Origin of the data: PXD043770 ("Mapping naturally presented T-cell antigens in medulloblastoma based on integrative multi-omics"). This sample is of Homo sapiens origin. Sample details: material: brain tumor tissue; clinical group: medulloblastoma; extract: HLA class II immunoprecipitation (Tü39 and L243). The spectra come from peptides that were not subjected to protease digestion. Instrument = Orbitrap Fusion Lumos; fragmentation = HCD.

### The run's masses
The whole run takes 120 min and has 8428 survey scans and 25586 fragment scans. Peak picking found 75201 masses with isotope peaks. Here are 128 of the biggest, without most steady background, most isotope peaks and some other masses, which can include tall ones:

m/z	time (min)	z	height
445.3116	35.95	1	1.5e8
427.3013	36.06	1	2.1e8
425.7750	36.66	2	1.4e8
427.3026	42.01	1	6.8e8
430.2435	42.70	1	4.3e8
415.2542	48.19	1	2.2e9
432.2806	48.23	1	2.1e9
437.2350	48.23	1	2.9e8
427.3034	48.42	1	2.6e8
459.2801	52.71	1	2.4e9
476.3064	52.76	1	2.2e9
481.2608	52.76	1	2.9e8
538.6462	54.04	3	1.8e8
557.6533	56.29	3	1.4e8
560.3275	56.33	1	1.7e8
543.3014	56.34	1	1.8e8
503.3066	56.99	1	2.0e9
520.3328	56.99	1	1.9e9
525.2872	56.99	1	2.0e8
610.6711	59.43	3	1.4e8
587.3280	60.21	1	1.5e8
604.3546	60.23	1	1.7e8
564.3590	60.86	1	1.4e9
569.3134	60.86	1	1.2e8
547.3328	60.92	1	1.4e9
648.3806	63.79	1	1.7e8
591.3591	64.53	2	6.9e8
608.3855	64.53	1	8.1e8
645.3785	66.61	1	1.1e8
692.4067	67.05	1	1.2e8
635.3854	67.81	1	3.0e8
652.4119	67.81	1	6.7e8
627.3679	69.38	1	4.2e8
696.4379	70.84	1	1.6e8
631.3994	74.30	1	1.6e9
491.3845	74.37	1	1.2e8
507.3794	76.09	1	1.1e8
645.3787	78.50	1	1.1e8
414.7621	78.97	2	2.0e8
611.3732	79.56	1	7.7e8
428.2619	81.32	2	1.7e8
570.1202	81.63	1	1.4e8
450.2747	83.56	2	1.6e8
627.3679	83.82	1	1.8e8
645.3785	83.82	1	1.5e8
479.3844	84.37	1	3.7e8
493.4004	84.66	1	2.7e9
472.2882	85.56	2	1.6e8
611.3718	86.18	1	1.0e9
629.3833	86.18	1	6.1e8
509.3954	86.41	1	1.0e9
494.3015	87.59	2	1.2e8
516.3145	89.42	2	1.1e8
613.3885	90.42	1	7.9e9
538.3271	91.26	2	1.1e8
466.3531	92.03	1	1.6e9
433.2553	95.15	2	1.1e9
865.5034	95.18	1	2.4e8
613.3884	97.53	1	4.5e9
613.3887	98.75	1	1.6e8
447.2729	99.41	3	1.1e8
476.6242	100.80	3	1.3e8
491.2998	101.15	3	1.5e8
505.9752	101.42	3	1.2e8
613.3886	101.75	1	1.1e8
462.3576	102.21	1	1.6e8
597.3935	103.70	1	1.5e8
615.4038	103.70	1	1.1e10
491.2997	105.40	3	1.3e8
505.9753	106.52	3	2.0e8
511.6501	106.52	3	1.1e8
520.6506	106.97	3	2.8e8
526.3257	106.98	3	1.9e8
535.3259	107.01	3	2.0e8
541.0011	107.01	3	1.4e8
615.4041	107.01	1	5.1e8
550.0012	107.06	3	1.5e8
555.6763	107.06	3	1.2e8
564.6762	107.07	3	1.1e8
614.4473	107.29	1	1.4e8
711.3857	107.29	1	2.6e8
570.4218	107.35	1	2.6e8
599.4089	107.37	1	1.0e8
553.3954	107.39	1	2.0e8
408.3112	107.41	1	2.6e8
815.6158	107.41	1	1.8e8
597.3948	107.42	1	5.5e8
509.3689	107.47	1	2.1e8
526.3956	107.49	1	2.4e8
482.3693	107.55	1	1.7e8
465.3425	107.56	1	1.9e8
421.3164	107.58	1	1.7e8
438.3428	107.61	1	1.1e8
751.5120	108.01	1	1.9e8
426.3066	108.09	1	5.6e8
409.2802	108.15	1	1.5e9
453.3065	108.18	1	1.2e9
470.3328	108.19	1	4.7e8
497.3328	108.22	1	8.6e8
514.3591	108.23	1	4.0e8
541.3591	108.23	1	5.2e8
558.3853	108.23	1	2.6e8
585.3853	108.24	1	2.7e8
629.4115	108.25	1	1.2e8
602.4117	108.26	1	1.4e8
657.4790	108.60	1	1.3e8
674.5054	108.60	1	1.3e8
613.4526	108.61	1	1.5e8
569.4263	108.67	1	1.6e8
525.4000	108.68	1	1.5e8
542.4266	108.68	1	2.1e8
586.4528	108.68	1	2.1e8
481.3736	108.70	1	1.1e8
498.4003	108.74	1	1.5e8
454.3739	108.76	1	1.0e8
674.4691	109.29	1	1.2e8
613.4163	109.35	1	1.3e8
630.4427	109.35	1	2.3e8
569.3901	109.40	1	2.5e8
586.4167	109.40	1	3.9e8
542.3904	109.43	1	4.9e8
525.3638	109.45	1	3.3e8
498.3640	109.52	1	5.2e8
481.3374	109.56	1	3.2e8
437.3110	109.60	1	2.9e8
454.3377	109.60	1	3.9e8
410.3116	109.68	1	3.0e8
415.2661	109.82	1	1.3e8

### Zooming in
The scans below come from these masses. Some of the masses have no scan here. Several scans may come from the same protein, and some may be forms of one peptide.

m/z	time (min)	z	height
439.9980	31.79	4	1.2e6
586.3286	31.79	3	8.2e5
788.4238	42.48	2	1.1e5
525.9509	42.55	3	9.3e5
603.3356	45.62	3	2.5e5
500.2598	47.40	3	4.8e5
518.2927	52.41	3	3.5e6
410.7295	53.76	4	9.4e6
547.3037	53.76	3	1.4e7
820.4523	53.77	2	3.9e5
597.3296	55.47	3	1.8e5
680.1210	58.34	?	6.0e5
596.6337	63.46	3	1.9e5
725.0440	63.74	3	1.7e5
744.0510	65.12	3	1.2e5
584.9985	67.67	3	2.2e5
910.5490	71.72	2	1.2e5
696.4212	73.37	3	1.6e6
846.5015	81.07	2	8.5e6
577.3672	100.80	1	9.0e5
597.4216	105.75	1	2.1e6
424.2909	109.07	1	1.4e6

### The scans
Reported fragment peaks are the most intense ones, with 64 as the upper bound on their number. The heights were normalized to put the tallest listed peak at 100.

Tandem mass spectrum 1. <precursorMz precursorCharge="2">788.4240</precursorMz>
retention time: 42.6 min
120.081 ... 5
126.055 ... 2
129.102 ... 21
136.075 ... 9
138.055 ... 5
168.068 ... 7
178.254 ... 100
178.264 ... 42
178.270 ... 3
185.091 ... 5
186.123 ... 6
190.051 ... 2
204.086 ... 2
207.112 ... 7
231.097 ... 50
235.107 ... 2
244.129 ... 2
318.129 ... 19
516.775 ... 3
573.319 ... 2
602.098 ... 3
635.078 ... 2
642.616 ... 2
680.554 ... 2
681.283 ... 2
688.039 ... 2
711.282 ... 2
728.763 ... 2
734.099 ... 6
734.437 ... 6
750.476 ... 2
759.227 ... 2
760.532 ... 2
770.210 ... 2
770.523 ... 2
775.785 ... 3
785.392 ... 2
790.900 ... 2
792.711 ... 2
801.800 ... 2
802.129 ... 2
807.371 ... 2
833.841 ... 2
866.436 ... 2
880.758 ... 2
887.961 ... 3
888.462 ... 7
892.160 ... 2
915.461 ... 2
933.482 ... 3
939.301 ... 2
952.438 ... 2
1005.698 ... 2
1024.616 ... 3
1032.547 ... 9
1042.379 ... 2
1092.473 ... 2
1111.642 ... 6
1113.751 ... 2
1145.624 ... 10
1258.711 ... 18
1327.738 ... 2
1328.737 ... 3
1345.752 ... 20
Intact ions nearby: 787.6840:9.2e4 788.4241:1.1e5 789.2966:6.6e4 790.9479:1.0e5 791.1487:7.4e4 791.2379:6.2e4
Fragment ions: [(120.081, "imm(F)"), (207.112, "a(2)"), (231.097, "y(2)"), (235.107, "b(2)"), (318.129, "y(3)"), (516.775, "b(10)++"), (573.319, "b(11)++"), (915.461, "b(9)-H2O"), (933.482, "b(9)"), (1032.547, "b(10)"), (1145.624, "b(11)"), (1258.711, "b(12)"), (1327.738, "b(13)-H2O"), (1328.737, "b(13)-H2O isotope"), (1345.752, "b(13)")]
Top hit: SFGKQGEKAVLLSPD (confidence 90%)
Protein: MAM domain-containing protein 2 (MAMDC2, Q7Z304)

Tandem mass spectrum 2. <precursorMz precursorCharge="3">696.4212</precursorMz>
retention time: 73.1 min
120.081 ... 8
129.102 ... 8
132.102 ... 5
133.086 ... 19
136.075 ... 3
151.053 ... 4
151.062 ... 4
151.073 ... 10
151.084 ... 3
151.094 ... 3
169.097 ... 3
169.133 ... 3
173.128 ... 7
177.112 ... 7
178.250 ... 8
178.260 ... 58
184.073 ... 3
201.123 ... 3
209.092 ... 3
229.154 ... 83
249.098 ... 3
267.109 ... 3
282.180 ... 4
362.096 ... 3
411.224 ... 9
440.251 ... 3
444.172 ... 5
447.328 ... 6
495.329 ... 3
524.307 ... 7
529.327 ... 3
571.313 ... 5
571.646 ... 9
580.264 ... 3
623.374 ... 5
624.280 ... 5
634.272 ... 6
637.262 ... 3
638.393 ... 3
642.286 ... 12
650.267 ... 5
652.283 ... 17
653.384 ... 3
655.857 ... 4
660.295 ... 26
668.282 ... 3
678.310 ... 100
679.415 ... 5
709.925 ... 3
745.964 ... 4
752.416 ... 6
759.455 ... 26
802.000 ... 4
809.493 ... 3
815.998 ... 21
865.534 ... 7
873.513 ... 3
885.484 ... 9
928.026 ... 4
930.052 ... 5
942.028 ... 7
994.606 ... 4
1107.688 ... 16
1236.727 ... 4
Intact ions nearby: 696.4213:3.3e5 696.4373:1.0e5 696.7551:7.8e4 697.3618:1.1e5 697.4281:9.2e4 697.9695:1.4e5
Fragment ions: [(132.102, "y(1)"), (169.133, "a(2)"), (229.154, "y(2)"), (282.180, "int IPA"), (411.224, "int PALE"), (495.329, "b(5)"), (524.307, "int PALEL"), (623.374, "int PALELV"), (638.393, "b(13)++"), (759.455, "b(15)++"), (815.998, "b(16)++"), (865.534, "b(17)++"), (930.052, "b(18)++"), (994.606, "b(10)"), (1107.688, "b(11)")]
Top hit: VPAKVASKNVIPALELVEPI (confidence 90%)
Protein: Prosaposin (PSAP, P07602)

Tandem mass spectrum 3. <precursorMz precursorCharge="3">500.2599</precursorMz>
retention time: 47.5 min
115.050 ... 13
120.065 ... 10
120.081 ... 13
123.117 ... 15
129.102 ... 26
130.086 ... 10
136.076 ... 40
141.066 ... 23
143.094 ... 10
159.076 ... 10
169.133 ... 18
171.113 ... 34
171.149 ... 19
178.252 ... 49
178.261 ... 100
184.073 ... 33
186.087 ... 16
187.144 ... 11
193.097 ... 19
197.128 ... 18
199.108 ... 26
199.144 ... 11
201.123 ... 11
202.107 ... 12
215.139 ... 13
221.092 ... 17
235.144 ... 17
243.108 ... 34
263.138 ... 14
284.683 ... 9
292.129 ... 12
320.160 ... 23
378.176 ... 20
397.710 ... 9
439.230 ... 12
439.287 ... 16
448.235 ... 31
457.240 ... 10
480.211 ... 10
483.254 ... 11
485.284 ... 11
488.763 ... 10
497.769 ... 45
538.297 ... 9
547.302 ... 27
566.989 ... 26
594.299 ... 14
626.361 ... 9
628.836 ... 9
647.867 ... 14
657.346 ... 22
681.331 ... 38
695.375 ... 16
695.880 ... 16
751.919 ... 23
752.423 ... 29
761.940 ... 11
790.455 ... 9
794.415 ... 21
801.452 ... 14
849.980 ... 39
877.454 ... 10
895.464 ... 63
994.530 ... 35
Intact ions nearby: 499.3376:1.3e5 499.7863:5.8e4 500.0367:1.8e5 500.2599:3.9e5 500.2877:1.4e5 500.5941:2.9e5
Fragment ions: [(115.050, "b(2)"), (136.076, "imm(Y)"), (186.087, "b(3)"), (243.108, "b(4)"), (292.129, "int AGY"), (320.160, "int GYV"), (397.710, "y(7)++"), (439.230, "y(4)-H2O"), (448.235, "y(8)++"), (457.240, "y(4)"), (488.763, "y(9)-H2O++"), (497.769, "y(9)++"), (538.297, "y(10)-H2O++"), (547.302, "y(10)++"), (594.299, "y(5)"), (628.836, "b(13)++"), (657.346, "y(12)++"), (681.331, "y(6)"), (794.415, "y(7)"), (877.454, "y(8)-H2O"), (895.464, "y(8)"), (994.530, "y(9)")]
Top hit: GGAGYVVTISHTIHS (confidence 99%)
Protein: VWFA and cache domain-containing protein 1 (CACHD1, Q5VU97)

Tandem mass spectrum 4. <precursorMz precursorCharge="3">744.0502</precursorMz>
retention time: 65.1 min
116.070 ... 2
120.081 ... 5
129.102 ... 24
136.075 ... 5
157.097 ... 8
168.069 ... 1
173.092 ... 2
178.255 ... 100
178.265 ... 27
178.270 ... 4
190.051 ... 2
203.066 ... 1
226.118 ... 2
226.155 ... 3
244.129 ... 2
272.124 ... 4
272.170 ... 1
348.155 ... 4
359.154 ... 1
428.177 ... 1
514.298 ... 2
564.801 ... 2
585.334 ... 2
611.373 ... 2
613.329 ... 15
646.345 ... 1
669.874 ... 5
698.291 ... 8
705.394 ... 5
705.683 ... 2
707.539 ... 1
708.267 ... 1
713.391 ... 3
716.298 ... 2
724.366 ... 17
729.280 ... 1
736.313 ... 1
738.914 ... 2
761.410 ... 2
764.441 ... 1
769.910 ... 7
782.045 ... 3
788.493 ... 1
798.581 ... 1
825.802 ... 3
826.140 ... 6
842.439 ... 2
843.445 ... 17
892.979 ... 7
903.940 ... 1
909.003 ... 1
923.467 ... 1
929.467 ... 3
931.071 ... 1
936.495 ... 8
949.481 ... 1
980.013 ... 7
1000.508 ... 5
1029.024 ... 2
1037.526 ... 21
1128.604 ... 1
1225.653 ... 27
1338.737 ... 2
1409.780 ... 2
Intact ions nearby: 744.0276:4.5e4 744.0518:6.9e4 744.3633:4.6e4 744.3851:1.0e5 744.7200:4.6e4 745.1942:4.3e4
Fragment ions: [(120.081, "imm(F)"), (129.102, "a(2)"), (157.097, "b(2)"), (203.066, "int DS"), (226.155, "int PK"), (244.129, "a(3)"), (272.124, "b(3)"), (272.170, "y(2)"), (348.155, "int FEA"), (359.154, "b(4)"), (428.177, "b(5)-H2O"), (514.298, "y(4)"), (564.801, "y(10)++"), (585.334, "y(5)"), (613.329, "y(11)++"), (669.874, "y(12)++"), (705.394, "y(13)++"), (713.391, "y(6)"), (769.910, "y(14)++"), (842.439, "y(7)"), (843.445, "y(15)++"), (892.979, "y(16)++"), (929.467, "y(8)"), (936.495, "y(17)++"), (980.013, "y(18)++"), (1000.508, "y(9)"), (1037.526, "y(19)++"), (1128.604, "y(10)"), (1225.653, "y(11)"), (1338.737, "y(12)"), (1409.780, "y(13)")]
Top hit: GVDSSVFEALPKASEQAELPR (confidence 99%)
Protein: Out at first protein homolog (OAF, Q86UD1)

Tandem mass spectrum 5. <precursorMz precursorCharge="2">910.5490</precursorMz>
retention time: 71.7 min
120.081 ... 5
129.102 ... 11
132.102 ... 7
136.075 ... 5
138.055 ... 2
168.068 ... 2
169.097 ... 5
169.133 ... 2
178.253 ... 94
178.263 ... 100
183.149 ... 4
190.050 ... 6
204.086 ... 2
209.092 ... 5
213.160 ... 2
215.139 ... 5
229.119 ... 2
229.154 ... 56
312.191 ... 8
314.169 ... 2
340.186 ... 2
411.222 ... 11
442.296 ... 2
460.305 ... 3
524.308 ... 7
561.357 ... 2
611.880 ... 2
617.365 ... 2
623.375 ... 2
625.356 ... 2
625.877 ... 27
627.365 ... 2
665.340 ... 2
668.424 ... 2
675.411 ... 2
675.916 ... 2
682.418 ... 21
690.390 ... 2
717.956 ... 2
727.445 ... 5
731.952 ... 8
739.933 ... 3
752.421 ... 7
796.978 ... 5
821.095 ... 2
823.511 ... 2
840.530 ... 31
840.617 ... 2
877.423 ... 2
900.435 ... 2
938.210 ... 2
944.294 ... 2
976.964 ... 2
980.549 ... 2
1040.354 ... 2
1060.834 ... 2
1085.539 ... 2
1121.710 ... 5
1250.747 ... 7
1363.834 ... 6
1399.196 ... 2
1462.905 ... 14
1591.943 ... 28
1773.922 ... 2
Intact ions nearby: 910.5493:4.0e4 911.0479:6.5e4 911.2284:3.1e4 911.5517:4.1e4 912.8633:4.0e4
Compared with scan 2, the neutral mass is about 267.16 Da lighter. The peaks in common include scan 2's y(1) and y(2). Shifted by that mass, divided by the ion's charge: that scan's b(10) to 727.445 (b(7) here), b(11) to 840.530 (b(8) here), b(15)++ to 625.877 (b(12)++ here), b(16)++ to 682.418 (b(13)++ here), b(17)++ to 731.952 (b(14)++ here).
Fragment ions: [(132.102, "y(1)"), (169.097, "int PA"), (213.160, "int VI"), (229.119, "int VE"), (229.154, "y(2)"), (314.169, "int ALE"), (340.186, "y(3)-H2O"), (411.222, "int PALE"), (524.308, "int PALEL"), (561.357, "b(11)++"), (617.365, "b(12)-NH3++"), (623.375, "int PALELV"), (625.877, "b(12)++"), (682.418, "b(13)++"), (727.445, "b(7)"), (731.952, "b(14)++"), (796.978, "y(15)++"), (823.511, "b(8)-NH3"), (840.530, "b(8)"), (1121.710, "b(11)"), (1250.747, "b(12)"), (1363.834, "b(13)"), (1462.905, "b(14)"), (1591.943, "b(15)")]
Top hit: KVASKNVIPALELVEPI (confidence 99%)
Protein: Prosaposin (PSAP, P07602)

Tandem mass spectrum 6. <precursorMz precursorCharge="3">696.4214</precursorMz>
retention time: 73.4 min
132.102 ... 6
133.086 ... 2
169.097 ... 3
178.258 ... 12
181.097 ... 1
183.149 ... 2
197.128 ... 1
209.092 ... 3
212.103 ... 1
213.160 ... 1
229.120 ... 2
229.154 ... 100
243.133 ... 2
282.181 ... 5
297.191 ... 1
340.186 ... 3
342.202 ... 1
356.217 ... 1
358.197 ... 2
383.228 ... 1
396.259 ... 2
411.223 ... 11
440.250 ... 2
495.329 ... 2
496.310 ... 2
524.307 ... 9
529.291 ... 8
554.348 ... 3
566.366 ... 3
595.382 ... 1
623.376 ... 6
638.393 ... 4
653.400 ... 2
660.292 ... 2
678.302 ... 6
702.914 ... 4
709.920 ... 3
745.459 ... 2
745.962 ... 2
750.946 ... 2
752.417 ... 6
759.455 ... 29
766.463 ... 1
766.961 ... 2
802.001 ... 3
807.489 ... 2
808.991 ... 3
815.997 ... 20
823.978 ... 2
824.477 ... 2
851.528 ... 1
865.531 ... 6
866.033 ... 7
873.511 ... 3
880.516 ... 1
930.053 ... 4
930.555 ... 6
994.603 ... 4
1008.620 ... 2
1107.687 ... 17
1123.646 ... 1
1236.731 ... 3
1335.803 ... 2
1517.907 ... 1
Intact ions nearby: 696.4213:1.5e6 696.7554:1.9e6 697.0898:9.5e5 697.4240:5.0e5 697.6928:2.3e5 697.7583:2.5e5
The same precursor as scan 2 and at about the same time. Recurring here: scan 2's b(11), b(13)++, b(15)++, b(16)++, b(17)++, b(18)++, y(1) and y(2).
Fragment ions: [(132.102, "y(1)"), (169.097, "int PA"), (197.128, "b(2)"), (213.160, "int VI"), (229.120, "int VE"), (229.154, "y(2)"), (243.133, "int LE"), (282.181, "int IPA"), (297.191, "int PAK"), (340.186, "y(3)-H2O"), (342.202, "int ELV"), (356.217, "int LEL"), (358.197, "y(3)"), (396.259, "b(4)"), (411.223, "int PALE"), (495.329, "b(5)"), (524.307, "int PALEL"), (554.348, "b(11)++"), (566.366, "b(6)"), (623.376, "int PALELV"), (638.393, "b(13)++"), (653.400, "b(7)"), (750.946, "b(15)-NH3++"), (759.455, "b(15)++"), (807.489, "b(16)-NH3++"), (815.997, "b(16)++"), (865.531, "b(17)++"), (866.033, "b(17)++ isotope"), (930.053, "b(18)++"), (930.555, "b(18)++ isotope"), (994.603, "b(10)"), (1107.687, "b(11)"), (1517.907, "b(15)")]
Top hit: VPAKVASKNVIPALELVEPI (confidence 99%)
Protein: Prosaposin (PSAP, P07602)

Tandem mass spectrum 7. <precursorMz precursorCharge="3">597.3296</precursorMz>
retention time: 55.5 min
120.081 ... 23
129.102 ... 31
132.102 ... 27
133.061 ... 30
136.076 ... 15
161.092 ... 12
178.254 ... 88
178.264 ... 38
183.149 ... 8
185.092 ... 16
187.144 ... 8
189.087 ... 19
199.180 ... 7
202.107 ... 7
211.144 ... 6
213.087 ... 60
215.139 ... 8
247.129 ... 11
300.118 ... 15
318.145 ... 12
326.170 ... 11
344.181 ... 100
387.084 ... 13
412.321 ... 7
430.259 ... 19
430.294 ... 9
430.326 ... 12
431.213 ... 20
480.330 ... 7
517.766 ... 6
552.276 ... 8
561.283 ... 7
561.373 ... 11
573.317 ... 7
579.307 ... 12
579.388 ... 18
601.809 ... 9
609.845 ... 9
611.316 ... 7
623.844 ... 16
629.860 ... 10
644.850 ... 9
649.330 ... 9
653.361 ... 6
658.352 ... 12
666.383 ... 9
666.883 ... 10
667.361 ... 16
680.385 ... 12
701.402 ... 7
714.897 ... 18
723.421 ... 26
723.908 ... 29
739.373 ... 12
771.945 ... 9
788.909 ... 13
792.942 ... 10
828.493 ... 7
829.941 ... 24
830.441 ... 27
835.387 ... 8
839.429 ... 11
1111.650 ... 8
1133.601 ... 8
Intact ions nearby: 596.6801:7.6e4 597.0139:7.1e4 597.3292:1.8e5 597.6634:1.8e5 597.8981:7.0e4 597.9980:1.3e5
Fragment ions: [(120.081, "imm(F)"), (132.102, "y(1)"), (161.092, "a(2)"), (189.087, "b(2)"), (247.129, "y(2)"), (300.118, "int SPD"), (318.145, "b(3)-H2O"), (326.170, "y(3)-H2O"), (344.181, "y(3)"), (431.213, "y(4)"), (517.766, "b(10)++"), (623.844, "b(12)++"), (649.330, "b(6)"), (680.385, "b(13)++"), (714.897, "b(14)-H2O++"), (829.941, "b(16)++"), (830.441, "b(16)++ isotope"), (835.387, "b(8)"), (1133.601, "b(11)")]
Top hit: TSFGKQGEKAVLLSPDL (confidence 99%)
Protein: MAM domain-containing protein 2 (MAMDC2, Q7Z304)

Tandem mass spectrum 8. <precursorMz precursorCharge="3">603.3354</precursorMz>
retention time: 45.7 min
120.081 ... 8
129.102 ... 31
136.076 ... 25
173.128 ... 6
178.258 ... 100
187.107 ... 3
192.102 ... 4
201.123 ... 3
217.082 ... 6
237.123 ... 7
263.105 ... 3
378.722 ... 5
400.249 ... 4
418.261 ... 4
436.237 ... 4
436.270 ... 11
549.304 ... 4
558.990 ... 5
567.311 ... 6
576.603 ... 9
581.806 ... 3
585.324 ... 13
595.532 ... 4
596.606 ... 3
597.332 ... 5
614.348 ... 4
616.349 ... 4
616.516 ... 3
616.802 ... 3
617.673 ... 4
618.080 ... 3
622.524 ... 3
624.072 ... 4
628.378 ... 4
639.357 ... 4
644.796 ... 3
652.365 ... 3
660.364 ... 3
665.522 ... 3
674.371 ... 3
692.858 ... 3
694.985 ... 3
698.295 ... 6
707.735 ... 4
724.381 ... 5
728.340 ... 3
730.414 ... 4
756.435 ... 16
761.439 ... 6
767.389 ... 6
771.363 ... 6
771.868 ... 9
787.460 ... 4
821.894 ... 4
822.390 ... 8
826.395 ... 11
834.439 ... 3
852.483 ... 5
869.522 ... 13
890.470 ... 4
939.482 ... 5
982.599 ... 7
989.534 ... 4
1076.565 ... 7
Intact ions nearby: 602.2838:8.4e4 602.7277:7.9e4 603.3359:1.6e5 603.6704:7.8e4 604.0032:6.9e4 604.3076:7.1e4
Fragment ions: [(136.076, "imm(Y)"), (217.082, "y(2)-H2O"), (378.722, "b(7)++"), (581.806, "y(10)-H2O++"), (597.332, "precursor-H2O+++"), (628.378, "b(6)"), (698.295, "y(6)"), (756.435, "b(7)"), (787.460, "b(14)++"), (826.395, "y(7)"), (852.483, "b(8)-NH3"), (869.522, "b(8)"), (939.482, "y(8)"), (982.599, "b(9)")]
Top hit: SSARILQIIKGKDYES (confidence 90%)
Protein: Hedgehog-interacting protein (HHIP, Q96QV1)

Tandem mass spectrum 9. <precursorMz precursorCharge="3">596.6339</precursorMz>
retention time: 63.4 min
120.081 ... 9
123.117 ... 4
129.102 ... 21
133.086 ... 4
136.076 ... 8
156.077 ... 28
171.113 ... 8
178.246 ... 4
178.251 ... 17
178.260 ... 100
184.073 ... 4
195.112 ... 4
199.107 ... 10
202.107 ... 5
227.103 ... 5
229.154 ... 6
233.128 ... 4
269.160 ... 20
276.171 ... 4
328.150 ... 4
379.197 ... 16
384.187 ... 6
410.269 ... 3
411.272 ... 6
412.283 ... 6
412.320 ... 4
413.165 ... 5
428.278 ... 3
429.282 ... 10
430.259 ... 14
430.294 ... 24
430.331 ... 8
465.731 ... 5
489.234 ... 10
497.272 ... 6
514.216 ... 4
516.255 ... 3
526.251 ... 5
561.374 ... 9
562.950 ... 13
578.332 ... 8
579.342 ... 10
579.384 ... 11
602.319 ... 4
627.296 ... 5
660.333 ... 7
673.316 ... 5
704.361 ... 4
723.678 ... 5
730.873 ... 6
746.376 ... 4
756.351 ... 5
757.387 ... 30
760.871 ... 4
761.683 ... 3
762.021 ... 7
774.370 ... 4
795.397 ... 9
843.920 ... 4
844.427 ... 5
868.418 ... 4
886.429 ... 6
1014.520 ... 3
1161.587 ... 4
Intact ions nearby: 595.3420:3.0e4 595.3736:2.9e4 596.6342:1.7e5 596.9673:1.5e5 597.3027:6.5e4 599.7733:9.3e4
Fragment ions: [(120.081, "imm(F)"), (136.076, "imm(Y)"), (156.077, "y(1)"), (171.113, "a(2)"), (199.107, "b(2)"), (269.160, "y(2)"), (328.150, "b(3)"), (379.197, "y(6)++"), (384.187, "y(3)"), (413.165, "int PEGE"), (489.234, "int PYLD"), (497.272, "y(4)"), (514.216, "b(5)"), (516.255, "b(9)++"), (526.251, "int PEGEI"), (562.950, "y(14)+++"), (602.319, "int PYLDI"), (627.296, "b(6)"), (660.333, "y(5)"), (673.316, "int PEGEIF"), (730.873, "y(12)++"), (746.376, "a(7)"), (756.351, "b(7)-H2O"), (757.387, "y(6)"), (774.370, "b(7)"), (795.397, "y(13)++"), (843.920, "y(14)++"), (844.427, "y(14)++ isotope"), (868.418, "y(7)-H2O"), (886.429, "y(7)"), (1014.520, "y(8)"), (1161.587, "y(9)")]
Top hit: TPEGEIFKEPYLDIH (confidence 99%)
Protein: Hedgehog-interacting protein (HHIP, Q96QV1)

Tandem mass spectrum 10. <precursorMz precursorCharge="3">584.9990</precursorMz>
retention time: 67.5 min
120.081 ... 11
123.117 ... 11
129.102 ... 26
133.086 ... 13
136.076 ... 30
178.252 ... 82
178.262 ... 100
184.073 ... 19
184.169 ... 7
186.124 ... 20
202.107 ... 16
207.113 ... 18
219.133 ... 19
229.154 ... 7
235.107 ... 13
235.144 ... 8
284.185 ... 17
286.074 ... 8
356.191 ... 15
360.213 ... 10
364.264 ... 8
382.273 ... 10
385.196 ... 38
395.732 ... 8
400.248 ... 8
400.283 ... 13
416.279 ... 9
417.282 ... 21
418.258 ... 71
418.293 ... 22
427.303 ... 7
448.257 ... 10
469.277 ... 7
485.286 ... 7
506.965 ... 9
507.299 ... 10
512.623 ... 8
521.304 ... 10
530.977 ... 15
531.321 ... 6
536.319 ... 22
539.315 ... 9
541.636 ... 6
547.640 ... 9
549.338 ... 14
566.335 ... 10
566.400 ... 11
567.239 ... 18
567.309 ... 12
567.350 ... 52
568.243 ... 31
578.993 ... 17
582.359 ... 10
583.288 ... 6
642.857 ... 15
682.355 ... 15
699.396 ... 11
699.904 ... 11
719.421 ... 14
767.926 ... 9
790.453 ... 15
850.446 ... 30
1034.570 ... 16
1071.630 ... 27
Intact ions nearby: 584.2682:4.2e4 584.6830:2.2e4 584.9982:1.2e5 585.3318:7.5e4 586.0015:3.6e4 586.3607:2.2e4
Fragment ions: [(136.076, "imm(Y)"), (207.113, "a(2)"), (219.133, "y(2)"), (235.107, "b(2)"), (235.144, "y(4)++"), (356.191, "y(3)"), (360.213, "y(6)++"), (395.732, "y(7)++"), (448.257, "int GKYV"), (469.277, "y(4)"), (506.965, "y(14)+++"), (507.299, "y(14)+++ isotope"), (536.319, "y(10)++"), (578.993, "precursor-H2O+++"), (582.359, "y(5)"), (583.288, "b(5)"), (642.857, "b(12)++"), (682.355, "b(6)"), (699.396, "b(13)++"), (719.421, "y(6)"), (767.926, "b(14)++"), (790.453, "y(7)"), (850.446, "b(8)"), (1034.570, "b(10)"), (1071.630, "y(10)")]
Top hit: YAGKYVPAIAHLIHSL (confidence 99%)
Protein: Probable serine carboxypeptidase CPVL (CPVL, Q9H3G5)

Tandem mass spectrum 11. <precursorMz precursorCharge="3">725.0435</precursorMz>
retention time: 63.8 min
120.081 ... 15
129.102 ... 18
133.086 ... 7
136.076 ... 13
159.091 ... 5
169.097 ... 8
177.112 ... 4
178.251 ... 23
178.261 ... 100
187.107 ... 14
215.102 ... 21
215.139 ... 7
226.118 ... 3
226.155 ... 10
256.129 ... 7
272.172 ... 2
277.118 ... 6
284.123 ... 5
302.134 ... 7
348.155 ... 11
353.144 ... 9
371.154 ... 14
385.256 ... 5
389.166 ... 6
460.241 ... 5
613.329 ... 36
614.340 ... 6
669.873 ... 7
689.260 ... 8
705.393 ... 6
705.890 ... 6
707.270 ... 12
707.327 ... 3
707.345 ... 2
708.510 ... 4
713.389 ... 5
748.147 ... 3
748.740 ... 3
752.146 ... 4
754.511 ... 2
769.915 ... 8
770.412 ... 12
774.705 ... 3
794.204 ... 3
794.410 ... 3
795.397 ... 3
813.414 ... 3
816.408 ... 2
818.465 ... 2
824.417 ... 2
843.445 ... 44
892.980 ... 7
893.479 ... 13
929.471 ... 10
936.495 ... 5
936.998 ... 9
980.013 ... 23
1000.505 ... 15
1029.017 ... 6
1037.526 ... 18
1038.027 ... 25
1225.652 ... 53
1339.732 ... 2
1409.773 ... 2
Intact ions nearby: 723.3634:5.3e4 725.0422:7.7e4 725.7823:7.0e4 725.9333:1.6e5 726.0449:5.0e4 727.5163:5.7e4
Against scan 4, this peptide measures about 57.02 Da lighter. The peaks in common include scan 4's y(13), y(13)++, y(14)++, y(15)++, y(16)++, y(17)++, y(18)++ and y(19)++. Shifted by that mass: that scan's b(3) to 215.102 (b(2) here), b(4) to 302.134 (b(3) here).
Fragment ions: [(120.081, "imm(F)"), (187.107, "a(2)"), (215.102, "b(2)"), (226.155, "int PK"), (272.172, "y(2)"), (277.118, "int FE"), (284.123, "b(3)-H2O"), (302.134, "b(3)"), (348.155, "int FEA"), (371.154, "b(4)-H2O"), (385.256, "y(3)"), (389.166, "b(4)"), (613.329, "y(11)++"), (669.873, "y(12)++"), (705.393, "y(13)++"), (705.890, "y(13)++ isotope"), (713.389, "y(6)"), (769.915, "y(14)++"), (770.412, "y(14)++ isotope"), (824.417, "y(7)-H2O"), (843.445, "y(15)++"), (892.980, "y(16)++"), (893.479, "y(16)++ isotope"), (929.471, "y(8)"), (936.495, "y(17)++"), (936.998, "y(17)++ isotope"), (980.013, "y(18)++"), (1000.505, "y(9)"), (1029.017, "y(19)-NH3++"), (1037.526, "y(19)++"), (1038.027, "y(19)++ isotope"), (1225.652, "y(11)"), (1409.773, "y(13)")]
Top hit: VDSSVFEALPKASEQAELPR (confidence 99%)
Protein: Out at first protein homolog (OAF, Q86UD1)

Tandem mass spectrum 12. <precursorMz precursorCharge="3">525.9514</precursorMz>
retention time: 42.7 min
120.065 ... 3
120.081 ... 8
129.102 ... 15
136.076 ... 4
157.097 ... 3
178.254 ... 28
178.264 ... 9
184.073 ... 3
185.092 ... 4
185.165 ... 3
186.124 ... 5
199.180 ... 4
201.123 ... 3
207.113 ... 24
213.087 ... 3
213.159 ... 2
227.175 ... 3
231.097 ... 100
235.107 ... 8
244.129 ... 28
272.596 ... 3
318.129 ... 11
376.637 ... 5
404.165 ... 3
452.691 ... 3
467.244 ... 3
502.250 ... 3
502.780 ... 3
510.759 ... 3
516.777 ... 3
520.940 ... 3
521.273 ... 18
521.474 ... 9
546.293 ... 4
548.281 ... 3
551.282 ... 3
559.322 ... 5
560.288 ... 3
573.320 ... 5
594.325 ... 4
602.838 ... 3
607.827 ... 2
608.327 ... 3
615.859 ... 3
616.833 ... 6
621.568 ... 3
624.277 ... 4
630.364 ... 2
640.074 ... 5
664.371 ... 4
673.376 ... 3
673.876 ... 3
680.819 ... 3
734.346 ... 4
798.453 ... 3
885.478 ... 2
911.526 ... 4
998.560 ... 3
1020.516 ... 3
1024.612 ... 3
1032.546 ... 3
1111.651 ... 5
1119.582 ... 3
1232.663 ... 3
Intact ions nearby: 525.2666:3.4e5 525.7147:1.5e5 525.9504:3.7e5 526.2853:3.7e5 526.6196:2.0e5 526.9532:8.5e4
The same neutral mass as scan 1, at another charge and at about the same time. Shared peaks include that scan's b(2), b(10), b(10)++, b(11)++, y(2) and y(3).
Fragment ions: [(120.081, "imm(F)"), (157.097, "int SP-CO"), (185.092, "int SP"), (185.165, "int VL-CO"), (186.124, "int GK"), (199.180, "int LL-CO"), (201.123, "int LS"), (207.113, "a(2)"), (213.087, "y(2)-H2O"), (213.159, "int VL"), (227.175, "int LL"), (231.097, "y(2)"), (235.107, "b(2)"), (318.129, "y(3)"), (467.244, "b(9)++"), (516.777, "b(10)++"), (548.281, "b(5)"), (573.320, "b(11)++"), (664.371, "b(13)-H2O++"), (673.376, "b(13)++"), (673.876, "b(13)++ isotope"), (734.346, "b(7)"), (1032.546, "b(10)")]
Top hit: SFGKQGEKAVLLSPD (confidence 99%)
Protein: MAM domain-containing protein 2 (MAMDC2, Q7Z304)

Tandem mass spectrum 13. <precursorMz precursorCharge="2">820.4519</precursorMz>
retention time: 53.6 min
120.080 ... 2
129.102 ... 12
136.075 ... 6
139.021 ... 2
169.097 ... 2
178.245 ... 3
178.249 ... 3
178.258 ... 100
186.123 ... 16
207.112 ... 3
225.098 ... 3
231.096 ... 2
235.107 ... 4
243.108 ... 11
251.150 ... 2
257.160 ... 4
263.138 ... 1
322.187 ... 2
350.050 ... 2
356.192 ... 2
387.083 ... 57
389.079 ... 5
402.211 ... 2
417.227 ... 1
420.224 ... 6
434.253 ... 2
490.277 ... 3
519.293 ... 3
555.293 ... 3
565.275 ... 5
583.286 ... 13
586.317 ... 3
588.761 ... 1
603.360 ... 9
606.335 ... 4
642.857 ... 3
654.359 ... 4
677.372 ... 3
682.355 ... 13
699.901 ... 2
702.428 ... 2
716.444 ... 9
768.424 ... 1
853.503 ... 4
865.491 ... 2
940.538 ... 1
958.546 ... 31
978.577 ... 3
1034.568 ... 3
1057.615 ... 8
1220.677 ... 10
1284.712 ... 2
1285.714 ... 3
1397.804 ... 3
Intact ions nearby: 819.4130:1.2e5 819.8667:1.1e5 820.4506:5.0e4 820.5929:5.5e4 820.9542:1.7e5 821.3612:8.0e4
Against scan 10, this peptide measures about 113.09 Da lighter. The peaks in common include scan 10's b(2), b(5), b(6), b(10) and b(12)++. Shifted by that mass: scan 10's y(3) to 243.108 (y(2) here), y(4) to 356.192 (y(3) here), y(6) to 606.335 (y(5) here), y(7) to 677.372 (y(6) here), y(10) to 958.546 (y(9) here).
Fragment ions: [(136.075, "imm(Y)"), (207.112, "a(2)"), (225.098, "y(2)-H2O"), (235.107, "b(2)"), (243.108, "y(2)"), (257.160, "int AGK"), (322.187, "int IAH"), (356.192, "y(3)"), (402.211, "b(4)-H2O"), (420.224, "b(4)"), (490.277, "int PAIAH"), (555.293, "a(5)"), (565.275, "b(5)-H2O"), (583.286, "b(5)"), (586.317, "b(11)++"), (603.360, "int PAIAHL"), (606.335, "y(5)"), (642.857, "b(12)++"), (654.359, "a(6)"), (677.372, "y(6)"), (682.355, "b(6)"), (940.538, "y(9)-H2O"), (958.546, "y(9)"), (1034.568, "b(10)"), (1057.615, "y(10)"), (1220.677, "y(11)"), (1284.712, "b(12)"), (1285.714, "b(12) isotope"), (1397.804, "b(13)")]
Top hit: YAGKYVPAIAHLIHS (confidence 99%)
Protein: Probable serine carboxypeptidase CPVL (CPVL, Q9H3G5)

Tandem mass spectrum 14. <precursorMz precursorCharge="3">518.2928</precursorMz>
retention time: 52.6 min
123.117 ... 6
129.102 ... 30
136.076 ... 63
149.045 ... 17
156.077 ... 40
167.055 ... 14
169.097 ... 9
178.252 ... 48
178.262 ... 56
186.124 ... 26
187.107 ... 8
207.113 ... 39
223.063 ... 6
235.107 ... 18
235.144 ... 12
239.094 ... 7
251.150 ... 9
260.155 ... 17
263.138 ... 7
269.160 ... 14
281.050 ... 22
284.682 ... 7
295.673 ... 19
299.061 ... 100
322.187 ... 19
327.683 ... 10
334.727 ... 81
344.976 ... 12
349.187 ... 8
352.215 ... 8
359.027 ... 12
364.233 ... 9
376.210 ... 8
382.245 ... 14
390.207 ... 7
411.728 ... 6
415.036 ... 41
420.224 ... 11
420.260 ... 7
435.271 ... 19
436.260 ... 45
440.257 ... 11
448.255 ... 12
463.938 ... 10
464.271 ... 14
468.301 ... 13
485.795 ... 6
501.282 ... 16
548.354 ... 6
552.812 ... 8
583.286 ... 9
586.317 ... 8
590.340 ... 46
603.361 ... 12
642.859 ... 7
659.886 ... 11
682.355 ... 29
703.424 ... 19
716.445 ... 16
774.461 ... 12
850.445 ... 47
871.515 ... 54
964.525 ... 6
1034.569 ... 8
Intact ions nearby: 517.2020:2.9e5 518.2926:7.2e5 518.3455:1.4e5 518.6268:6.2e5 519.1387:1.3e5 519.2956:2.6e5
Against scan 13, the neutral mass is about 87.03 Da lighter. Shared peaks include scan 13's b(2), b(4), b(5), b(6), b(10), b(11)++ and b(12)++. Moved by the same mass: scan 13's y(2) to 156.077 (y(1) here), y(3) to 269.160 (y(2) here), y(6) to 590.340 (y(5) here), y(9) to 871.515 (y(8) here).
Fragment ions: [(136.076, "imm(Y)"), (156.077, "y(1)"), (169.097, "int PA"), (186.124, "int GK"), (207.113, "a(2)"), (235.107, "b(2)"), (235.144, "int YV-CO"), (251.150, "y(2)-H2O"), (260.155, "y(4)++"), (263.138, "int YV"), (269.160, "y(2)"), (295.673, "y(5)++"), (322.187, "int IAH"), (349.187, "int GKY"), (352.215, "y(6)++"), (364.233, "y(3)-H2O"), (382.245, "y(3)"), (390.207, "b(7)++"), (420.224, "b(4)"), (435.271, "int IAHL"), (436.260, "y(8)++"), (440.257, "y(12)+++"), (448.255, "int GKYV"), (463.938, "y(13)+++"), (464.271, "y(13)+++ isotope"), (485.795, "y(9)++"), (583.286, "b(5)"), (586.317, "b(11)++"), (590.340, "y(5)"), (603.361, "int PAIAHL"), (642.859, "b(12)++"), (659.886, "y(12)++"), (682.355, "b(6)"), (703.424, "y(6)"), (774.461, "y(7)"), (850.445, "b(8)"), (871.515, "y(8)"), (1034.569, "b(10)")]
Top hit: YAGKYVPAIAHLIH (confidence 99%)
Protein: Probable serine carboxypeptidase CPVL (CPVL, Q9H3G5)

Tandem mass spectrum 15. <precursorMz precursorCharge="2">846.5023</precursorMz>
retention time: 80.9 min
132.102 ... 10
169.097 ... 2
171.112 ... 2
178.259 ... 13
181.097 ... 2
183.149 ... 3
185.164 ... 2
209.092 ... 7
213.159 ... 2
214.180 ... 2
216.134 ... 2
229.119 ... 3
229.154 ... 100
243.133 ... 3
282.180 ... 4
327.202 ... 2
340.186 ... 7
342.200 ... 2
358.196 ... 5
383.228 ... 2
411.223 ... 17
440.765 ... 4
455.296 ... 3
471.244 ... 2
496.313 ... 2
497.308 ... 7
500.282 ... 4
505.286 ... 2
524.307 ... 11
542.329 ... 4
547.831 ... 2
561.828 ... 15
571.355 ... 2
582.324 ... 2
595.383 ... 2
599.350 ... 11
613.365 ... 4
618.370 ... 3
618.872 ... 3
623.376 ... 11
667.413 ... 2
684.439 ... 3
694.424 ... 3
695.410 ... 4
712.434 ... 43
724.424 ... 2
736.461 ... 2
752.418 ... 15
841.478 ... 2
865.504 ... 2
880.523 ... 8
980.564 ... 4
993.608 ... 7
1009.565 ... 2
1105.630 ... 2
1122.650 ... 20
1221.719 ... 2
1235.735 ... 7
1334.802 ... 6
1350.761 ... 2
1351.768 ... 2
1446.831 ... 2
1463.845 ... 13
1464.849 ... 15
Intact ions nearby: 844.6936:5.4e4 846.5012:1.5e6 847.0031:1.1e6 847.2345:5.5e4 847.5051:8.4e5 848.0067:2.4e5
Against scan 5, this peptide measures about 128.09 Da lighter. Recurring here: scan 5's y(1) and y(2). Shifted by that mass, divided by the ion's charge: scan 5's b(7) to 599.350 (b(6) here), b(8) to 712.434 (b(7) here), b(11) to 993.608 (b(10) here), b(11)++ to 497.308 (b(10)++ here), b(12) to 1122.650 (b(11) here).
Fragment ions: [(132.102, "y(1)"), (169.097, "int PA"), (171.112, "b(2)"), (185.164, "int VI-CO"), (213.159, "int VI"), (216.134, "int SK"), (229.119, "int VE"), (229.154, "y(2)"), (243.133, "int LE"), (282.180, "int IPA"), (327.202, "int NVI"), (340.186, "y(3)-H2O"), (342.200, "int ELV"), (358.196, "y(3)"), (411.223, "int PALE"), (440.765, "b(9)++"), (455.296, "int KNVI"), (471.244, "int ELVE"), (497.308, "b(10)++"), (500.282, "b(5)"), (524.307, "int PALEL"), (561.828, "b(11)++"), (571.355, "a(6)"), (582.324, "b(6)-NH3"), (599.350, "b(6)"), (618.370, "b(12)++"), (618.872, "b(12)++ isotope"), (623.376, "int PALELV"), (684.439, "a(7)"), (694.424, "b(7)-H2O"), (695.410, "b(7)-NH3"), (712.434, "b(7)"), (865.504, "y(8)-H2O"), (880.523, "b(9)"), (980.564, "y(9)"), (993.608, "b(10)"), (1105.630, "b(11)-NH3"), (1122.650, "b(11)"), (1235.735, "b(12)"), (1334.802, "b(13)"), (1463.845, "b(14)"), (1464.849, "b(14) isotope")]
Top hit: VASKNVIPALELVEPI (confidence 99%)
Protein: Prosaposin (PSAP, P07602)

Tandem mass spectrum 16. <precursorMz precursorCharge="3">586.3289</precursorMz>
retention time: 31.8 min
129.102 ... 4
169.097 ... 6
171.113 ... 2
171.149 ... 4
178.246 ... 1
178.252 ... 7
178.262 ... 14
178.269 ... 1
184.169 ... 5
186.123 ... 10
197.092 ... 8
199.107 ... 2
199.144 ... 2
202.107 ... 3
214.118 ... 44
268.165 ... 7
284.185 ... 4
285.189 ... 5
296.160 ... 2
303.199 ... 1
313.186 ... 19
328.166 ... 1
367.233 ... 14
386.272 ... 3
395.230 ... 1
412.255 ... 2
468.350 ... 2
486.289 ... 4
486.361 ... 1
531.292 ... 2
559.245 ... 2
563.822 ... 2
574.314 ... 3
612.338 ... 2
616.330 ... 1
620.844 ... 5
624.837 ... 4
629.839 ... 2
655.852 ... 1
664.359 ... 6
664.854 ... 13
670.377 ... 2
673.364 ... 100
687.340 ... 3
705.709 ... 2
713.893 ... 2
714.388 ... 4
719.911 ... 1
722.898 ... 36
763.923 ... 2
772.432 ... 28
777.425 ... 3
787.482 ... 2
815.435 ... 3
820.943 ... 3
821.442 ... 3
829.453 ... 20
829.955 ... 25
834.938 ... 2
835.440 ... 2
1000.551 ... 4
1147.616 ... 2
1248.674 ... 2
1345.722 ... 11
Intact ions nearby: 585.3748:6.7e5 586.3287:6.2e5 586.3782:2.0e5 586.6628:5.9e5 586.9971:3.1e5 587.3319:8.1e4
Fragment ions: [(171.113, "int PT-CO"), (171.149, "int VV-CO"), (186.123, "a(2)"), (197.092, "b(2)-NH3"), (199.107, "int PT"), (199.144, "int VV"), (214.118, "b(2)"), (285.189, "a(3)"), (296.160, "b(3)-NH3"), (313.186, "b(3)"), (395.230, "b(4)-NH3"), (412.255, "b(4)"), (531.292, "int PTFGK"), (559.245, "y(6)"), (574.314, "y(11)++"), (616.330, "y(12)-NH3++"), (624.837, "y(12)++"), (664.359, "y(13)-H2O++"), (664.854, "y(13)-NH3++"), (673.364, "y(13)++"), (687.340, "y(7)"), (713.893, "y(14)-H2O++"), (714.388, "y(14)-NH3++"), (722.898, "y(14)++"), (763.923, "y(15)-NH3++"), (772.432, "y(15)++"), (815.435, "y(8)"), (820.943, "y(16)-NH3++"), (821.442, "y(16)-NH3++ isotope"), (829.453, "y(16)++"), (829.955, "y(16)++ isotope"), (1000.551, "y(10)"), (1147.616, "y(11)"), (1248.674, "y(12)"), (1345.722, "y(13)")]
Top hit: VNVVPTFGKKKGPNANS (confidence 99%)
Protein: Ubiquitin-like FUBI-ribosomal protein eS30 fusion protein (FAU, P62861)

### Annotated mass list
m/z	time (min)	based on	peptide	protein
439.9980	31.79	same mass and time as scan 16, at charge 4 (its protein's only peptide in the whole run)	VNVVPTFGKKKGPNANS	FAU (rests on one peptide)
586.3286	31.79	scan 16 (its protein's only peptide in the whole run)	VNVVPTFGKKKGPNANS	FAU (rests on one peptide)
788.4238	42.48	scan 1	SFGKQGEKAVLLSPD	MAMDC2
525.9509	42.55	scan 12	SFGKQGEKAVLLSPD	MAMDC2
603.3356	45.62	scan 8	SSARILQIIKGKDYES	HHIP
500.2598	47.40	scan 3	GGAGYVVTISHTIHS	CACHD1
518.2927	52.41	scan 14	YAGKYVPAIAHLIH	CPVL
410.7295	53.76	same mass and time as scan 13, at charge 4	YAGKYVPAIAHLIHS	CPVL
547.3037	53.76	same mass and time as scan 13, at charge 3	YAGKYVPAIAHLIHS	CPVL
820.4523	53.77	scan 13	YAGKYVPAIAHLIHS	CPVL
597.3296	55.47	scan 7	TSFGKQGEKAVLLSPDL	MAMDC2
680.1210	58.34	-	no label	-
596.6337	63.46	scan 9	TPEGEIFKEPYLDIH	HHIP
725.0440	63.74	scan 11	VDSSVFEALPKASEQAELPR	OAF
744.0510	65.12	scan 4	GVDSSVFEALPKASEQAELPR	OAF
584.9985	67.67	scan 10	YAGKYVPAIAHLIHSL	CPVL
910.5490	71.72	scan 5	KVASKNVIPALELVEPI	PSAP
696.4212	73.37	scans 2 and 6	VPAKVASKNVIPALELVEPI	PSAP
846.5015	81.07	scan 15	VASKNVIPALELVEPI	PSAP
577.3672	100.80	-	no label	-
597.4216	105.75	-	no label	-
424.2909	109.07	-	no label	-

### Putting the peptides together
- Scans 1, 7 and 12: 2 peptides of MAM domain-containing protein 2 (MAMDC2, Q7Z304). These scans cover residues 57-73 of its 686 residues.
- Scans 2, 5, 6 and 15: 3 peptides of Prosaposin (PSAP, P07602). These scans cover residues 283-302 of its 524 residues.
- Scans 4 and 11: 2 peptides of Out at first protein homolog (OAF, Q86UD1). These scans cover residues 183-203 of its 273 residues.
- Scans 8 and 9: 2 peptides of Hedgehog-interacting protein (HHIP, Q96QV1). These scans cover residues 255-269 and 461-476 of its 700 residues.
- Scans 10, 13 and 14: 3 peptides of Probable serine carboxypeptidase CPVL (CPVL, Q9H3G5). These scans cover residues 205-220 of its 476 residues.